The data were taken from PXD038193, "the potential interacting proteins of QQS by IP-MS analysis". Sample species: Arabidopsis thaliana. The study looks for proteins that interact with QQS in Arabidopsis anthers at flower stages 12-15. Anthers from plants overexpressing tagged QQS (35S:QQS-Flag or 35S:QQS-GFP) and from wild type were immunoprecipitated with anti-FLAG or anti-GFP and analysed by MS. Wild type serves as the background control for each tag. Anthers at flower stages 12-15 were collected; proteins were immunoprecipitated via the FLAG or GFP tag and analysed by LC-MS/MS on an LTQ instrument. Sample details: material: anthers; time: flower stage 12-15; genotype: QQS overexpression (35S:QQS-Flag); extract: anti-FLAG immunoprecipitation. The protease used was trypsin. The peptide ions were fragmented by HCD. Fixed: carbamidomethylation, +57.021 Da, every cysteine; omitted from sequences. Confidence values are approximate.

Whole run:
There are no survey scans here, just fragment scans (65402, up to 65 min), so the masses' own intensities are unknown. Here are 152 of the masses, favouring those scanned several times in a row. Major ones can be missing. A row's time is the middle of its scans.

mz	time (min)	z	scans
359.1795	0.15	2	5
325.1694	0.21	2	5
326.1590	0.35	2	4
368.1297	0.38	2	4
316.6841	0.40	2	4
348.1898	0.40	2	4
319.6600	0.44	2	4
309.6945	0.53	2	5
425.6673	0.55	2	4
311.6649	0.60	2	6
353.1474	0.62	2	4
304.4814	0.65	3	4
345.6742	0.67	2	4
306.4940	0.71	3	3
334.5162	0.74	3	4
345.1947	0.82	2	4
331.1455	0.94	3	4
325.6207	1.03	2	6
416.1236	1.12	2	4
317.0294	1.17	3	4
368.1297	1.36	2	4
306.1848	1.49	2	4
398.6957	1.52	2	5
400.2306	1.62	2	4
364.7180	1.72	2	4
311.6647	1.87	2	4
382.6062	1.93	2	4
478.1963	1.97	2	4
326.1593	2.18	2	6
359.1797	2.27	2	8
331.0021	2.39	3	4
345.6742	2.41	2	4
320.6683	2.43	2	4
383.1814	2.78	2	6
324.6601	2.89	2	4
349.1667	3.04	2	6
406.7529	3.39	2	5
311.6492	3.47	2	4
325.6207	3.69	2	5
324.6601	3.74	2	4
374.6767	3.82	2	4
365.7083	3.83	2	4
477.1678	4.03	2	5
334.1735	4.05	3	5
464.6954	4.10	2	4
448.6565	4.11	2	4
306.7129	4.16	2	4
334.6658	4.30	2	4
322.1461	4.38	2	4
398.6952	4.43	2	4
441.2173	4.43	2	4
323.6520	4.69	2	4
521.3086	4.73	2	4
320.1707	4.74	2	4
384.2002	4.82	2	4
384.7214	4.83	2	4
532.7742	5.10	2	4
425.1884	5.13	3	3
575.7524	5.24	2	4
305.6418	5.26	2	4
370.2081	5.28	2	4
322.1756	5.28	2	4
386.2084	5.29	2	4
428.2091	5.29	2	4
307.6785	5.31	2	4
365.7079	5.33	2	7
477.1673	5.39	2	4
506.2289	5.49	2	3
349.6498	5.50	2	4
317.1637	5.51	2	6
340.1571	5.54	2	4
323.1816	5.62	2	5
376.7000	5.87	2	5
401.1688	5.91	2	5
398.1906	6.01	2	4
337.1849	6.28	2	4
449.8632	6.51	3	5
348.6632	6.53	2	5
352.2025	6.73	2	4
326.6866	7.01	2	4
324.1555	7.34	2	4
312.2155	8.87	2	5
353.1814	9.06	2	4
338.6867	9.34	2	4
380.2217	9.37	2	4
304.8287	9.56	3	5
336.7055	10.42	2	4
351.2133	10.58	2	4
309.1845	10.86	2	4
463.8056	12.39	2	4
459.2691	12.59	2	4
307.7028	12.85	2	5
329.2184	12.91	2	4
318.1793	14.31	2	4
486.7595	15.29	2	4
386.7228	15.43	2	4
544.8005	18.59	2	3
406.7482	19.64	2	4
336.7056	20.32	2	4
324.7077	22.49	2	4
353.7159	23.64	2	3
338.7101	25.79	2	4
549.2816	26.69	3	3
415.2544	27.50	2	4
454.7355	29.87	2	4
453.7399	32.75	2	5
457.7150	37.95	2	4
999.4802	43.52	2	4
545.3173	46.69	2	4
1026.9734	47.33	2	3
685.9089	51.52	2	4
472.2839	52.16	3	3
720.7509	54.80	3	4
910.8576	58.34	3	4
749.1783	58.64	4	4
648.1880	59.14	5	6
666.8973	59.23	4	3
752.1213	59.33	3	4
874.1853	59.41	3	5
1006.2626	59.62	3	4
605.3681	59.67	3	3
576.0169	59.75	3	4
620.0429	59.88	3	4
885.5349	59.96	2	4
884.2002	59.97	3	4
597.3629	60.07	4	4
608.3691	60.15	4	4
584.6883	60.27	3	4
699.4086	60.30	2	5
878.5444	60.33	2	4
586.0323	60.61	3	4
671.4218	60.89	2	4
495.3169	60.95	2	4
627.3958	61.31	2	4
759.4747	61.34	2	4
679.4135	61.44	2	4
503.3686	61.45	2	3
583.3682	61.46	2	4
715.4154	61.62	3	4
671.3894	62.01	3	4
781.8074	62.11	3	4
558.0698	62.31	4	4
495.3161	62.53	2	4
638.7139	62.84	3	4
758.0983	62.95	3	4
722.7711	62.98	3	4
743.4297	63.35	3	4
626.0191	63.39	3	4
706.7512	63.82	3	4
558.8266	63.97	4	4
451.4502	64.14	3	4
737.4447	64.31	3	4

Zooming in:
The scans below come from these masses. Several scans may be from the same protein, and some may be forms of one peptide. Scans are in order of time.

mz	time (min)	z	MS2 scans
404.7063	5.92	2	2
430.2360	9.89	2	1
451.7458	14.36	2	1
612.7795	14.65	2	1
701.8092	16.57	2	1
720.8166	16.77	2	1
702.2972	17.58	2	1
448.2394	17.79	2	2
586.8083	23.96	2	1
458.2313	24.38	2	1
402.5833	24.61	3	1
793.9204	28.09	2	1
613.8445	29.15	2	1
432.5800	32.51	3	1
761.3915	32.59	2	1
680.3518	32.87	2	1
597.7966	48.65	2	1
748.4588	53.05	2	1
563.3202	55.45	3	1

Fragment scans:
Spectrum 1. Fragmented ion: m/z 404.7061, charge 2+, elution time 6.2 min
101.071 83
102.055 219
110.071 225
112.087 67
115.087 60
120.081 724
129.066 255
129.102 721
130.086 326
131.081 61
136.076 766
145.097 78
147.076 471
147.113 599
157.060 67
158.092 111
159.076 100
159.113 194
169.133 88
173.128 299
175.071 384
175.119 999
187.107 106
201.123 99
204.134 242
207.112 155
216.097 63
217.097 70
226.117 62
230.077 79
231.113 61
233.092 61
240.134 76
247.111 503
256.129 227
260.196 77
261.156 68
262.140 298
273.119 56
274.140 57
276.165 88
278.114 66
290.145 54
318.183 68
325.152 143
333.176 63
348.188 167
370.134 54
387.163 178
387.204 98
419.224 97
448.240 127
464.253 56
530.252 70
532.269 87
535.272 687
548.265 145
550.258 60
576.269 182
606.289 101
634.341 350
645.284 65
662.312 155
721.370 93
Leading candidate: SSVSSVDK (confident)
Protein: Beta-ketoacyl-[acyl-carrier-protein] synthase III, chloroplastic (At1g62640, P49243)
Ion assignments:
m/z 129.10: y1-H2O
m/z 130.09: y1-NH3
m/z 147.08: a2
m/z 147.11: y1
m/z 157.06: b2-H2O
m/z 175.07: b2
m/z 256.13: b3-H2O
m/z 262.14: y2
m/z 274.14: b3
m/z 448.24: y4
m/z 535.27: y5
m/z 634.34: y6
m/z 721.37: y7

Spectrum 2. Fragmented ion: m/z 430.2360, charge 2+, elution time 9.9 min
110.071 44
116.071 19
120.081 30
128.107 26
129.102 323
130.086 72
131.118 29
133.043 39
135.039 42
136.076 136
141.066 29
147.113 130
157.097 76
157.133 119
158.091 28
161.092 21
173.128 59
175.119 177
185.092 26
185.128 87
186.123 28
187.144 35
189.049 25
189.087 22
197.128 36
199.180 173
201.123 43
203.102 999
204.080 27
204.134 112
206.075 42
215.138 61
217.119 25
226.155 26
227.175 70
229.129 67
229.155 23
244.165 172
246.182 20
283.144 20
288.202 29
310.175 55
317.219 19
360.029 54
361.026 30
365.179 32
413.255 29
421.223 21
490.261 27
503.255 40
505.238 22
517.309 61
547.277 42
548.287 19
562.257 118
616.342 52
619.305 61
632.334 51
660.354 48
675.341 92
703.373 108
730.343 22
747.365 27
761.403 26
Leading candidate: GVADTQIR (confident)
Protein: Dynamin-related protein 3A (DRP3A, Q8S944)
Ion assignments:
m/z 129.10: a2
m/z 157.10: b2
m/z 158.09: y1-NH3
m/z 175.12: y1
m/z 288.20: y2
m/z 517.31: y4
m/z 632.33: y5
m/z 703.37: y6

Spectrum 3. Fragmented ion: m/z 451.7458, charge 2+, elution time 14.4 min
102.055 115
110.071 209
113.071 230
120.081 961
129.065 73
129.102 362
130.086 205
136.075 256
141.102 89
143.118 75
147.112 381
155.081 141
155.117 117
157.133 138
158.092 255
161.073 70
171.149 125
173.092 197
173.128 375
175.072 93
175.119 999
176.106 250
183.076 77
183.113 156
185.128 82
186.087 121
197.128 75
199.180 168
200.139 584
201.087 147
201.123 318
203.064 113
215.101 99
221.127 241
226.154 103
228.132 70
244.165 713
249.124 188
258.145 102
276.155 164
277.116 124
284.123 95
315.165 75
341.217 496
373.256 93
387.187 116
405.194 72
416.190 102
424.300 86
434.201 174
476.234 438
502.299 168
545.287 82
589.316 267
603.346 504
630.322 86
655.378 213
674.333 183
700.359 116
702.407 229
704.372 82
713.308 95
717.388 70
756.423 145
Leading candidate: EALLAEEK (confident)
Protein: Dynamin-related protein 3A (DRP3A, Q8S944)
Ion assignments:
m/z 102.06: a1
m/z 129.10: y1-H2O
m/z 130.09: y1-NH3
m/z 147.11: y1
m/z 173.09: a2
m/z 183.08: b2-H2O
m/z 201.09: b2
m/z 258.15: y2-H2O
m/z 276.16: y2
m/z 387.19: y3-H2O
m/z 405.19: y3
m/z 476.23: y4
m/z 589.32: y5
m/z 702.41: y6

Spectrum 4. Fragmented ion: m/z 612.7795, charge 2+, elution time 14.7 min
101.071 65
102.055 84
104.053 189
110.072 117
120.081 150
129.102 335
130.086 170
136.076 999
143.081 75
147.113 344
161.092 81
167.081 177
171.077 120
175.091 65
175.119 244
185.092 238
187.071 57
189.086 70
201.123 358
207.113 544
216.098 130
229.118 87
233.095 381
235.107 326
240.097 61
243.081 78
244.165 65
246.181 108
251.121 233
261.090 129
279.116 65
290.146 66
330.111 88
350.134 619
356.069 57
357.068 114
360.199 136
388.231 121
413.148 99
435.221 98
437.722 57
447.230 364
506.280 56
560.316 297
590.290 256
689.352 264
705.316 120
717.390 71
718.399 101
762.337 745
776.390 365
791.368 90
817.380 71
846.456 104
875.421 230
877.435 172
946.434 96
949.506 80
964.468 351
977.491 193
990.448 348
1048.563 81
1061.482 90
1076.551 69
Leading candidate: EMSTSELSGGAR (confident)
Protein: Dynamin-related protein 3A (DRP3A, Q8S944) (or a close relative)
Ion assignments:
m/z 102.06: a1
m/z 104.05: immonium M
m/z 175.12: y1
m/z 233.10: a2
m/z 243.08: b2-H2O
m/z 261.09: b2
m/z 330.11: b3-H2O
m/z 360.20: y4
m/z 447.23: y5
m/z 560.32: y6
m/z 689.35: y7
m/z 776.39: y8
m/z 877.44: y9
m/z 964.47: y10

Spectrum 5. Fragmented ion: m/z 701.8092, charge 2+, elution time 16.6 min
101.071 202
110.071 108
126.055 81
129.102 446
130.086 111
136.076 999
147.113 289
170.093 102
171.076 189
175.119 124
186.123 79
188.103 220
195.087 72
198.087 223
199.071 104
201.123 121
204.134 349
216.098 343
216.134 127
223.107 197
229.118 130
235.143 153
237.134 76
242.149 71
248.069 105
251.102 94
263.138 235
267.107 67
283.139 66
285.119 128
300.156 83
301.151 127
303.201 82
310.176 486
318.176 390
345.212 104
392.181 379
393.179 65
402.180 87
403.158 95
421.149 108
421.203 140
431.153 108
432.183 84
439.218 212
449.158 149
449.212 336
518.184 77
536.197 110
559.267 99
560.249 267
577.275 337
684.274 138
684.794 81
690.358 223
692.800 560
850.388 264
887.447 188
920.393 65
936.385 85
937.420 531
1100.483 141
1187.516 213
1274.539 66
Leading candidate: QSSYSCIQMNGK (confident)
Protein: Beta-ketoacyl-[acyl-carrier-protein] synthase III, chloroplastic (At1g62640, P49243)
Ion assignments:
m/z 101.07: a1
m/z 129.10: y1-H2O
m/z 130.09: y1-NH3
m/z 136.08: immonium Y
m/z 147.11: y1
m/z 186.12: y2-H2O
m/z 188.10: a2
m/z 198.09: b2-H2O
m/z 199.07: b2-NH3
m/z 204.13: y2
m/z 216.10: b2
m/z 223.11: internal SY-CO
m/z 242.15: internal IQ
m/z 248.07: internal SC
m/z 251.10: internal SY
m/z 285.12: b3-H2O
m/z 301.15: y3-NH3
m/z 318.18: y3
m/z 402.18: internal CIQ
m/z 449.21: y4
m/z 536.20: b5-NH3
m/z 560.25: y5-NH3
m/z 577.28: y5
m/z 690.36: y6
m/z 692.80: p-H2O^2
m/z 850.39: y7
m/z 920.39: y8-NH3
m/z 936.39: b8-H2O
m/z 937.42: y8
m/z 1100.48: y9
m/z 1187.52: y10
m/z 1274.54: y11

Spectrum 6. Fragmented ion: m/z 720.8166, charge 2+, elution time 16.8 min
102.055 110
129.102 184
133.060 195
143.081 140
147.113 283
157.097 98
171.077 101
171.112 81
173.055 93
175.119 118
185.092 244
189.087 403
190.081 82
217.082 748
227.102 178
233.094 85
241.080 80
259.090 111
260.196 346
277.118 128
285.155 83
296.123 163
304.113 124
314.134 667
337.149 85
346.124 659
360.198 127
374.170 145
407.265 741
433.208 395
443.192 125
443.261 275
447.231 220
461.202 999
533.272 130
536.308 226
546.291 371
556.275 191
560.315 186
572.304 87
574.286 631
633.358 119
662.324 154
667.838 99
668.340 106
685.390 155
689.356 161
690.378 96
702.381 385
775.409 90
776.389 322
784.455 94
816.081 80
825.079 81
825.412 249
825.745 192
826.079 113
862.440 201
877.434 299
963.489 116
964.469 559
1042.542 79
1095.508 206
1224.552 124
Compared with scan 4, this peptide measures about 216.07 Da heavier. The peaks in common include scan 4's y1, y4, y5, y6, y7, y8, y9 and y10.
Leading candidate: SEEMSTSELSGGAR (confident)
Protein: Dynamin-related protein 3A (DRP3A, Q8S944)
Ion assignments:
m/z 102.06: immonium E
m/z 175.12: y1
m/z 189.09: a2
m/z 217.08: b2
m/z 346.12: b3
m/z 360.20: y4
m/z 447.23: y5
m/z 560.32: y6
m/z 689.36: y7
m/z 776.39: y8
m/z 877.43: y9
m/z 964.47: y10
m/z 1095.51: y11
m/z 1224.55: y12

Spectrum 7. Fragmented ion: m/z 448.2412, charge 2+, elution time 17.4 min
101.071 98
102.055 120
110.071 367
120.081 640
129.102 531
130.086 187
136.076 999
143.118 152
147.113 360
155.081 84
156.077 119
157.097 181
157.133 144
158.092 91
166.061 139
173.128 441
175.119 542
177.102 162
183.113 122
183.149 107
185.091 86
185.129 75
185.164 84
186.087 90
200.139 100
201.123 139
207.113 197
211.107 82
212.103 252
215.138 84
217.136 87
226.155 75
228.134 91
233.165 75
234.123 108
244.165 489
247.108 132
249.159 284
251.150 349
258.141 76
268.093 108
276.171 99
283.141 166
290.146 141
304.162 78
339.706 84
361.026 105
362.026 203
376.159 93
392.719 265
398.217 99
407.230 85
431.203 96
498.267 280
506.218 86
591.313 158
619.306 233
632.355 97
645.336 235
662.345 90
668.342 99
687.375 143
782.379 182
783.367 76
Leading candidate: LHFPPER (leaning)
Protein: Beta-ketoacyl-[acyl-carrier-protein] synthase III, chloroplastic (At1g62640, P49243), if the peptide is right
Ion assignments:
m/z 102.06: immonium E
m/z 110.07: immonium H
m/z 120.08: immonium F
m/z 158.09: y1-NH3
m/z 175.12: y1
m/z 251.15: b2
m/z 304.16: y2
m/z 398.22: b3
m/z 498.27: y4
m/z 645.34: y5

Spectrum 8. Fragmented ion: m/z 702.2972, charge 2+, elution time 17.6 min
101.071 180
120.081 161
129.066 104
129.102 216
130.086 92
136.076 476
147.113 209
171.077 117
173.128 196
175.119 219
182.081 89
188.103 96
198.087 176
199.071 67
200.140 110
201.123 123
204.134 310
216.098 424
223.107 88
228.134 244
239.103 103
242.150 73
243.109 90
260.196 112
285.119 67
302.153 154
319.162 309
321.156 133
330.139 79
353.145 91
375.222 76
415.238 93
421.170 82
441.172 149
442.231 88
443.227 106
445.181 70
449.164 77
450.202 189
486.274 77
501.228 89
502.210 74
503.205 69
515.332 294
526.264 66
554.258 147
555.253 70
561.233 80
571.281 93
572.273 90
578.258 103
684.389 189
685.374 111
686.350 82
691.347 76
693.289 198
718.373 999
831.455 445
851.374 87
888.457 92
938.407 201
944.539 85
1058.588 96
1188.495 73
Against scan 5, the neutral mass is about 0.98 Da heavier. Recurring here: scan 5's b2, y1 and y2. Shifted by that mass: scan 5's y5 to 578.26, y6 to 691.35, y7 to 851.37, y8 to 938.41, y10 to 1188.50.
Leading candidate: QSSYSCIQMN(deam)GK (confident)
Protein: Beta-ketoacyl-[acyl-carrier-protein] synthase III, chloroplastic (At1g62640, P49243)
Ion assignments:
m/z 101.07: a1
m/z 129.10: y1-H2O
m/z 130.09: y1-NH3
m/z 136.08: immonium Y
m/z 147.11: y1
m/z 188.10: a2
m/z 198.09: b2-H2O
m/z 199.07: b2-NH3
m/z 204.13: y2
m/z 216.10: b2
m/z 285.12: b3-H2O
m/z 319.16: y3
m/z 449.16: b4-NH3
m/z 450.20: y4
m/z 561.23: y5-NH3
m/z 578.26: y5
m/z 691.35: y6
m/z 693.29: p-H2O^2
m/z 851.37: y7
m/z 938.41: y8
m/z 1188.50: y10

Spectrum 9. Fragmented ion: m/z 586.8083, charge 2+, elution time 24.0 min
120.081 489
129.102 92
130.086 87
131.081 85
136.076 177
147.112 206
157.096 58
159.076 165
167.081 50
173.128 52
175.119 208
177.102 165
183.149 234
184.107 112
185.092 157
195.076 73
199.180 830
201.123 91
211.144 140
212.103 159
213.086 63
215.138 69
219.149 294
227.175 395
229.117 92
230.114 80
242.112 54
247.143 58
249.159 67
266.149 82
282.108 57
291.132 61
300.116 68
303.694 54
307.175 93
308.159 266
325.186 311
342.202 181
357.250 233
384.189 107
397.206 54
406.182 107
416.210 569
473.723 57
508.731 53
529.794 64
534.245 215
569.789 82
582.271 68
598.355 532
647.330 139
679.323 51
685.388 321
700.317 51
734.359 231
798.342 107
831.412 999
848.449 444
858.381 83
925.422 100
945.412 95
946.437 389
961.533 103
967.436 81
Leading candidate: LLDPSLQCAR (confident)
Protein: Dynamin-related protein 3A (DRP3A, Q8S944) (or a close relative)
Ion assignments:
m/z 175.12: y1
m/z 199.18: a2
m/z 227.18: b2
m/z 342.20: b3
m/z 406.18: y3
m/z 416.21: y7^2
m/z 473.72: y8^2
m/z 534.25: y4
m/z 647.33: y5
m/z 734.36: y6
m/z 831.41: y7
m/z 946.44: y8

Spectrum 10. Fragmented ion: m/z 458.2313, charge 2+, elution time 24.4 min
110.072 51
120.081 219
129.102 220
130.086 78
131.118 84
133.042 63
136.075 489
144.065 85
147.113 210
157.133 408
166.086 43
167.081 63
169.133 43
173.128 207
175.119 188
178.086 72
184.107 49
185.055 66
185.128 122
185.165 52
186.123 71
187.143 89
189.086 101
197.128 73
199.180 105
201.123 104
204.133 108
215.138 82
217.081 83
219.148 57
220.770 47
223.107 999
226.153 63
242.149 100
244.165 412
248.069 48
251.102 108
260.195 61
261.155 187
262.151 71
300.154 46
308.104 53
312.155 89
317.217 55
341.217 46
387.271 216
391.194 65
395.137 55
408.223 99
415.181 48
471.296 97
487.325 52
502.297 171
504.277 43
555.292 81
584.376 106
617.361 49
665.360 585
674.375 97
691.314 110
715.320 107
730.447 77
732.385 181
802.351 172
Leading candidate: SYYDIVR (tentative)
Protein: Dynamin-related protein 3A (DRP3A, Q8S944) (or a close relative), if the peptide is right
Ion assignments:
m/z 136.08: immonium Y
m/z 175.12: y1
m/z 223.11: a2
m/z 251.10: b2
m/z 387.27: y3
m/z 502.30: y4
m/z 665.36: y5

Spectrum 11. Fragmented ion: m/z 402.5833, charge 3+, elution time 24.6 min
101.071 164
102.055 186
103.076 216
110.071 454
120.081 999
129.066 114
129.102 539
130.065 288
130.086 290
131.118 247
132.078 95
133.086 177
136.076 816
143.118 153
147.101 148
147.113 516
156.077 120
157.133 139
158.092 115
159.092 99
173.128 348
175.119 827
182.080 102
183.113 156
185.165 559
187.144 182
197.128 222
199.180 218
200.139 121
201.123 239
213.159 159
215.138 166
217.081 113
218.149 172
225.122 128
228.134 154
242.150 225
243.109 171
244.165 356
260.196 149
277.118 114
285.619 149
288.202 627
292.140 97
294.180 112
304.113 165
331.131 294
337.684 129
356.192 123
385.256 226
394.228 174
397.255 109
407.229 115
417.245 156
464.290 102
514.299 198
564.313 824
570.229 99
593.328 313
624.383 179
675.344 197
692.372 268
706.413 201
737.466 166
Leading candidate: LNQILVQHIK (fairly confident)
Protein: Dynamin-related protein 3A (DRP3A, Q8S944)
Ion assignments:
m/z 101.07: immonium Q
m/z 110.07: immonium H
m/z 129.10: y1-H2O
m/z 130.09: y1-NH3
m/z 147.11: y1
m/z 200.14: a2
m/z 228.13: b2
m/z 260.20: y2
m/z 356.19: b3
m/z 397.26: y3
m/z 624.38: y5
m/z 737.47: y6

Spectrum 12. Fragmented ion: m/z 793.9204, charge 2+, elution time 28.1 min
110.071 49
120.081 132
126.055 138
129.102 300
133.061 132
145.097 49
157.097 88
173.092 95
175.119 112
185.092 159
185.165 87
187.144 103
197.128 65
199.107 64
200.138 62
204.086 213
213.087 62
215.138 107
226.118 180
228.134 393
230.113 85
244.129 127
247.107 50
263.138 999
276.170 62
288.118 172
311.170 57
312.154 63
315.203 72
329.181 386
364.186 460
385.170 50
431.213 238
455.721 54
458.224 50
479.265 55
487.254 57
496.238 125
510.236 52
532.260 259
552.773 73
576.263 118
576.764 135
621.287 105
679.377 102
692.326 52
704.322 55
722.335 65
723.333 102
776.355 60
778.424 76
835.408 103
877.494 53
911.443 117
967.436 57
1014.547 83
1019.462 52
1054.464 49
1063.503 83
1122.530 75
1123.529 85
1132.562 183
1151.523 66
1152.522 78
Leading candidate: TQETLHVLQQAYR (fairly confident)
Protein: Dynamin-related protein 3A (DRP3A, Q8S944)
Ion assignments:
m/z 110.07: immonium H
m/z 175.12: y1
m/z 213.09: b2-NH3
m/z 230.11: b2
m/z 679.38: y11^2
m/z 692.33: b6-H2O
m/z 778.42: y6
m/z 877.49: y7
m/z 1014.55: y8

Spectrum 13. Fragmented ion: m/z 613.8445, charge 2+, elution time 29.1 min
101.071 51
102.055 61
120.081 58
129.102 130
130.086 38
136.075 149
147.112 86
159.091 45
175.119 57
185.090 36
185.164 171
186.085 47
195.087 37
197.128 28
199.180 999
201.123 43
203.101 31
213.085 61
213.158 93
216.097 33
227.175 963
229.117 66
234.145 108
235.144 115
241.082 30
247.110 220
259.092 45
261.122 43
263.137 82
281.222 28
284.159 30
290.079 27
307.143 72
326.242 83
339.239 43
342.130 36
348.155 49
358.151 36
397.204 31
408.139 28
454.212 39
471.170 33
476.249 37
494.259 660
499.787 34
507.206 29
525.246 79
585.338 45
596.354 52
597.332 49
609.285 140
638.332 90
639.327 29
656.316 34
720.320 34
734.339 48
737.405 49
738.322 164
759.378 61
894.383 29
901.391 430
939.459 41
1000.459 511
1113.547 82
Leading candidate: none found

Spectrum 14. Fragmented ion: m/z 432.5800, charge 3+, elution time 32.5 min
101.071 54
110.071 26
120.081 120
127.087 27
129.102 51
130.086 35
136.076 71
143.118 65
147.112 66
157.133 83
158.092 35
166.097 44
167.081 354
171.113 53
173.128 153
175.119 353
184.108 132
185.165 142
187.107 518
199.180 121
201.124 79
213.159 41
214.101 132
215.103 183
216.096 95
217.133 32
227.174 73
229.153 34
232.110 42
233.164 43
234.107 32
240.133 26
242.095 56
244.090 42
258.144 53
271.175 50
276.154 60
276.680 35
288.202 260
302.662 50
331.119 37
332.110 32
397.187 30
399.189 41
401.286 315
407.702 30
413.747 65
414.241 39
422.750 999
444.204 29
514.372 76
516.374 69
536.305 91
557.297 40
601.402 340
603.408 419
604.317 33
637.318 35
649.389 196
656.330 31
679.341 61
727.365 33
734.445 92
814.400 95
Leading candidate: VLGLVSAACHIR (confident)
Protein: Beta-ketoacyl-[acyl-carrier-protein] synthase III, chloroplastic (At1g62640, P49243)
Ion assignments:
m/z 110.07: immonium H
m/z 158.09: y1-NH3
m/z 175.12: y1
m/z 185.17: a2
m/z 213.16: b2
m/z 271.18: y2-NH3
m/z 288.20: y2
m/z 399.19: y7-NH3^2
m/z 407.70: y7^2
m/z 656.33: y5
m/z 727.37: y6
m/z 814.40: y7

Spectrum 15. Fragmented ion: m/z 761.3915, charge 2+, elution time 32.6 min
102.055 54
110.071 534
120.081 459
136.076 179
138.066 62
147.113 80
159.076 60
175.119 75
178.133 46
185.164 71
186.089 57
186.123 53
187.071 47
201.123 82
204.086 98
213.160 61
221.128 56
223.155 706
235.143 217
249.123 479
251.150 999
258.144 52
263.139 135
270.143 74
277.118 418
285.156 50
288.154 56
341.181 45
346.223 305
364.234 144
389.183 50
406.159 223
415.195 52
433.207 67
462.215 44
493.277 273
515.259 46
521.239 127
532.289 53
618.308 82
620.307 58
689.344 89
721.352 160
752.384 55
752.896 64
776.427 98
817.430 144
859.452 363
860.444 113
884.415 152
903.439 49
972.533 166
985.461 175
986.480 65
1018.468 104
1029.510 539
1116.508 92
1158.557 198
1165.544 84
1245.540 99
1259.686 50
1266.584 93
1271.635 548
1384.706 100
Leading candidate: HLLEPDTVQWAGR (confident)
Protein: UDP-D-apiose/UDP-D-xylose synthase 2 (AXS2, Q9SGE0)
Ion assignments:
m/z 102.06: immonium E
m/z 110.07: immonium H
m/z 175.12: y1
m/z 201.12: internal TV
m/z 223.16: a2
m/z 251.15: b2
m/z 346.22: b3-H2O
m/z 364.23: b3
m/z 493.28: b4
m/z 515.26: y9^2
m/z 752.38: p-H2O^2
m/z 817.43: y7
m/z 1029.51: y9
m/z 1158.56: y10
m/z 1271.64: y11
Likely also present: FEEMTYTVDQMK (2+), giving y1 147.11, b2 277.12, b3 406.16, y4 521.24, y5 620.31, y6 721.35, y7 884.42, y8 985.46, y9 1116.51, y10 1245.54

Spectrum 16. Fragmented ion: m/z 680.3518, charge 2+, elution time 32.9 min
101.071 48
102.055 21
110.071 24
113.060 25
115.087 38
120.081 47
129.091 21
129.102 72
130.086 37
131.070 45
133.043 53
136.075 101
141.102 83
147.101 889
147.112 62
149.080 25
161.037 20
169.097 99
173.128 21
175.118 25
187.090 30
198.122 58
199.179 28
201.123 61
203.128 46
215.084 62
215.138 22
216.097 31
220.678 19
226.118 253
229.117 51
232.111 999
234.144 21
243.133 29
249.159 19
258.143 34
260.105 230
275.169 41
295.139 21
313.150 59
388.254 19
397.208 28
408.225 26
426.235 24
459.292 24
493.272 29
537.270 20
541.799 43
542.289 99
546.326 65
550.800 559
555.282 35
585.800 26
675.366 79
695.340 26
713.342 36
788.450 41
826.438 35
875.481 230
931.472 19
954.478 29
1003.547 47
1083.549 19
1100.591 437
Leading candidate: CVPQSIESALQK (confident)
Protein: Beta-ketoacyl-[acyl-carrier-protein] synthase III, chloroplastic (At1g62640, P49243)
Ion assignments:
m/z 101.07: immonium Q
m/z 102.06: immonium E
m/z 129.10: y1-H2O
m/z 130.09: y1-NH3
m/z 133.04: a1
m/z 147.11: y1
m/z 173.13: internal SI-CO
m/z 198.12: internal PQ-CO
m/z 201.12: internal SI
m/z 215.14: internal IE-CO
m/z 216.10: internal QS
m/z 226.12: internal PQ
m/z 232.11: a2
m/z 243.13: internal IE
m/z 258.14: y2-NH3
m/z 260.11: b2
m/z 275.17: y2
m/z 295.14: internal PQS-H2O
m/z 313.15: internal PQS
m/z 388.25: y3
m/z 426.24: internal PQSI
m/z 459.29: y4
m/z 493.27: y9-H2O^2
m/z 541.80: y10-H2O^2
m/z 542.29: y10-NH3^2
m/z 546.33: y5
m/z 550.80: y10^2
m/z 675.37: y6
m/z 788.45: y7
m/z 875.48: y8
m/z 1003.55: y9
m/z 1100.59: y10

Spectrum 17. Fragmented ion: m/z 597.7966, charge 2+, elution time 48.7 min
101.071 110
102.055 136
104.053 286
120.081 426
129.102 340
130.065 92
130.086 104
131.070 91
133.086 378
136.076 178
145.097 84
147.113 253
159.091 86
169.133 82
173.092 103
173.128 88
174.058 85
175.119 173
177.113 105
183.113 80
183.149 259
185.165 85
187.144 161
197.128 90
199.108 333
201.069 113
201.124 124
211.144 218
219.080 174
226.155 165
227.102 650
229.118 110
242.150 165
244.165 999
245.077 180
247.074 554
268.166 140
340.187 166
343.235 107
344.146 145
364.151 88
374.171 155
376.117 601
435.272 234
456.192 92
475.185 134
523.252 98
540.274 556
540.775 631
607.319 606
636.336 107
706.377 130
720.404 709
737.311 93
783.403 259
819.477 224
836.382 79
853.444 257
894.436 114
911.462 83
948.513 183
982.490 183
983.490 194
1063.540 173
Leading candidate: MDEVIGDFLR (confident)
Protein: Dynamin-related protein 3A (DRP3A, Q8S944)
Ion assignments:
m/z 102.06: immonium E
m/z 104.05: immonium M
m/z 120.08: immonium F
m/z 175.12: y1
m/z 219.08: a2
m/z 247.07: b2
m/z 344.15: internal DEV
m/z 376.12: b3
m/z 435.27: y3
m/z 475.19: b4
m/z 607.32: y5
m/z 720.40: y6
m/z 819.48: y7
m/z 948.51: y8
m/z 1063.54: y9

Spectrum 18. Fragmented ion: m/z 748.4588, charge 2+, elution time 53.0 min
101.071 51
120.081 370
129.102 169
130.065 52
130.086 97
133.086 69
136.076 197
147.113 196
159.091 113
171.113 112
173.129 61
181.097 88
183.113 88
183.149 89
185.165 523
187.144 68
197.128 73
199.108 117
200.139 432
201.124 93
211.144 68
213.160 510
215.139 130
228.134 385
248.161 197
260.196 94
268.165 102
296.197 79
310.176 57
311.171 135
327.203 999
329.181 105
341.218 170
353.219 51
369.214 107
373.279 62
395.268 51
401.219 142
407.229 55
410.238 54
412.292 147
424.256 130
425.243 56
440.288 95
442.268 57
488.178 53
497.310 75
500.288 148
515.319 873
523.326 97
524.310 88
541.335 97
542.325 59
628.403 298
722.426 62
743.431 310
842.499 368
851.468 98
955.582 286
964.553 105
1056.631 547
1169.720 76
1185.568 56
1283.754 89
Leading candidate: VLNITLVDLPGITK (confident)
Protein: Dynamin-related protein 3A (DRP3A, Q8S944)
Ion assignments:
m/z 129.10: y1-H2O
m/z 130.09: y1-NH3
m/z 147.11: y1
m/z 171.11: internal GI
m/z 183.15: internal LP-CO
m/z 185.17: a2
m/z 187.14: internal IT-CO
m/z 197.13: internal IT-H2O
m/z 200.14: internal LN-CO
m/z 211.14: internal LP
m/z 213.16: b2
m/z 215.14: internal IT
m/z 228.13: internal LN
m/z 248.16: y2
m/z 268.17: internal LPG
m/z 310.18: b3-NH3
m/z 311.17: internal NIT-H2O
m/z 327.20: b3
m/z 329.18: internal NIT
m/z 341.22: internal LNI
m/z 369.21: internal PGIT
m/z 412.29: a4
m/z 425.24: internal VDLP
m/z 440.29: b4
m/z 442.27: internal LNIT
m/z 497.31: y5-H2O
m/z 515.32: y5
m/z 523.33: b5-H2O
m/z 524.31: b5-NH3
m/z 541.34: b5
m/z 628.40: y6
m/z 743.43: y7
m/z 842.50: y8
m/z 955.58: y9
m/z 1056.63: y10
m/z 1169.72: y11
m/z 1283.75: y12

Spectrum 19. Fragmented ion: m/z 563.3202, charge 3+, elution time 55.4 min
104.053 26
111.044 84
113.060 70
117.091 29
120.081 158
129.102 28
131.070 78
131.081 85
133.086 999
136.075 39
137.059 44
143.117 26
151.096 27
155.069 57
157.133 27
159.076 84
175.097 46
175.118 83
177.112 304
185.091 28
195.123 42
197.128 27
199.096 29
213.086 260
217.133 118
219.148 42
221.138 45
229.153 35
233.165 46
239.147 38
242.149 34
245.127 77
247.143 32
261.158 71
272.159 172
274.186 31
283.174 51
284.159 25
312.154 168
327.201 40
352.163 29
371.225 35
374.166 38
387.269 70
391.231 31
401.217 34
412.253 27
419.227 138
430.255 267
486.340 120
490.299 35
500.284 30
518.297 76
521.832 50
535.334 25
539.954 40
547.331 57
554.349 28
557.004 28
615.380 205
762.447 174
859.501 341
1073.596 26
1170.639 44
Leading candidate: SALFVPDVPFEVLVR (confident)
Protein: Dynamin-related protein 3A (DRP3A, Q8S944) (or a close relative)
Ion assignments:
m/z 120.08: immonium F
m/z 131.08: a2
m/z 159.08: b2
m/z 175.12: y1
m/z 272.16: b3
m/z 274.19: y2
m/z 312.15: internal VPD
m/z 387.27: y3
m/z 391.23: a4
m/z 401.22: b4-H2O
m/z 419.23: b4
m/z 430.26: y7^2
m/z 486.34: y4
m/z 490.30: a5
m/z 500.28: b5-H2O
m/z 518.30: b5
m/z 615.38: y5
m/z 762.45: y6
m/z 859.50: y7
m/z 1073.60: y9
m/z 1170.64: y10

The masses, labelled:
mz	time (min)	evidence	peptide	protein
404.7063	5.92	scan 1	SSVSSVDK	At1g62640
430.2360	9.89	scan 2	GVADTQIR	DRP3A
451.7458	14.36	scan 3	EALLAEEK	DRP3A
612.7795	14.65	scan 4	EMSTSELSGGAR	DRP3A (or a close relative)
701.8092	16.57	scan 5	QSSYSCIQMNGK	At1g62640
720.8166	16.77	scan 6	SEEMSTSELSGGAR	DRP3A
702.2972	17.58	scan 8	QSSYSCIQMN(deam)GK	At1g62640
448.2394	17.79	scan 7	LHFPPER (uncertain)	At1g62640, if the peptide is right
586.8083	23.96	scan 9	LLDPSLQCAR	DRP3A (or a close relative)
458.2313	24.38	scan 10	SYYDIVR (uncertain)	DRP3A (or a close relative), if the peptide is right
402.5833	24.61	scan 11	LNQILVQHIK	DRP3A
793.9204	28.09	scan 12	TQETLHVLQQAYR	DRP3A
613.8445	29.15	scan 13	unlabelled	-
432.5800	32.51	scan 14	VLGLVSAACHIR	At1g62640
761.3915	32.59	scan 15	HLLEPDTVQWAGR	AXS2
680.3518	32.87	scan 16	CVPQSIESALQK	At1g62640
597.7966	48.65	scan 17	MDEVIGDFLR	DRP3A
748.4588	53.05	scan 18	VLNITLVDLPGITK	DRP3A
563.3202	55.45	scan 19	SALFVPDVPFEVLVR	DRP3A (or a close relative)

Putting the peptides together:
- Scans 1, 5, 8, 14 and 16: 4 peptides of Beta-ketoacyl-[acyl-carrier-protein] synthase III, chloroplastic (At1g62640, P49243). These scans cover residues 44-51, 183-194, 285-296 and 305-316 of its 404 residues. Scan 7 may belong here too.
- Scans 2, 3, 4, 6, 9, 11, 12, 17, 18 and 19: 10 peptides of Dynamin-related protein 3A (DRP3A, Q8S944). These scans cover residues 150-157, 165-178, 286-293, 317-326, 383-396, 435-449, 455-464, 492-501 and 739-751 of its 808 residues. 3 of the peptides could also come from a close relative. Scan 10 may belong here too.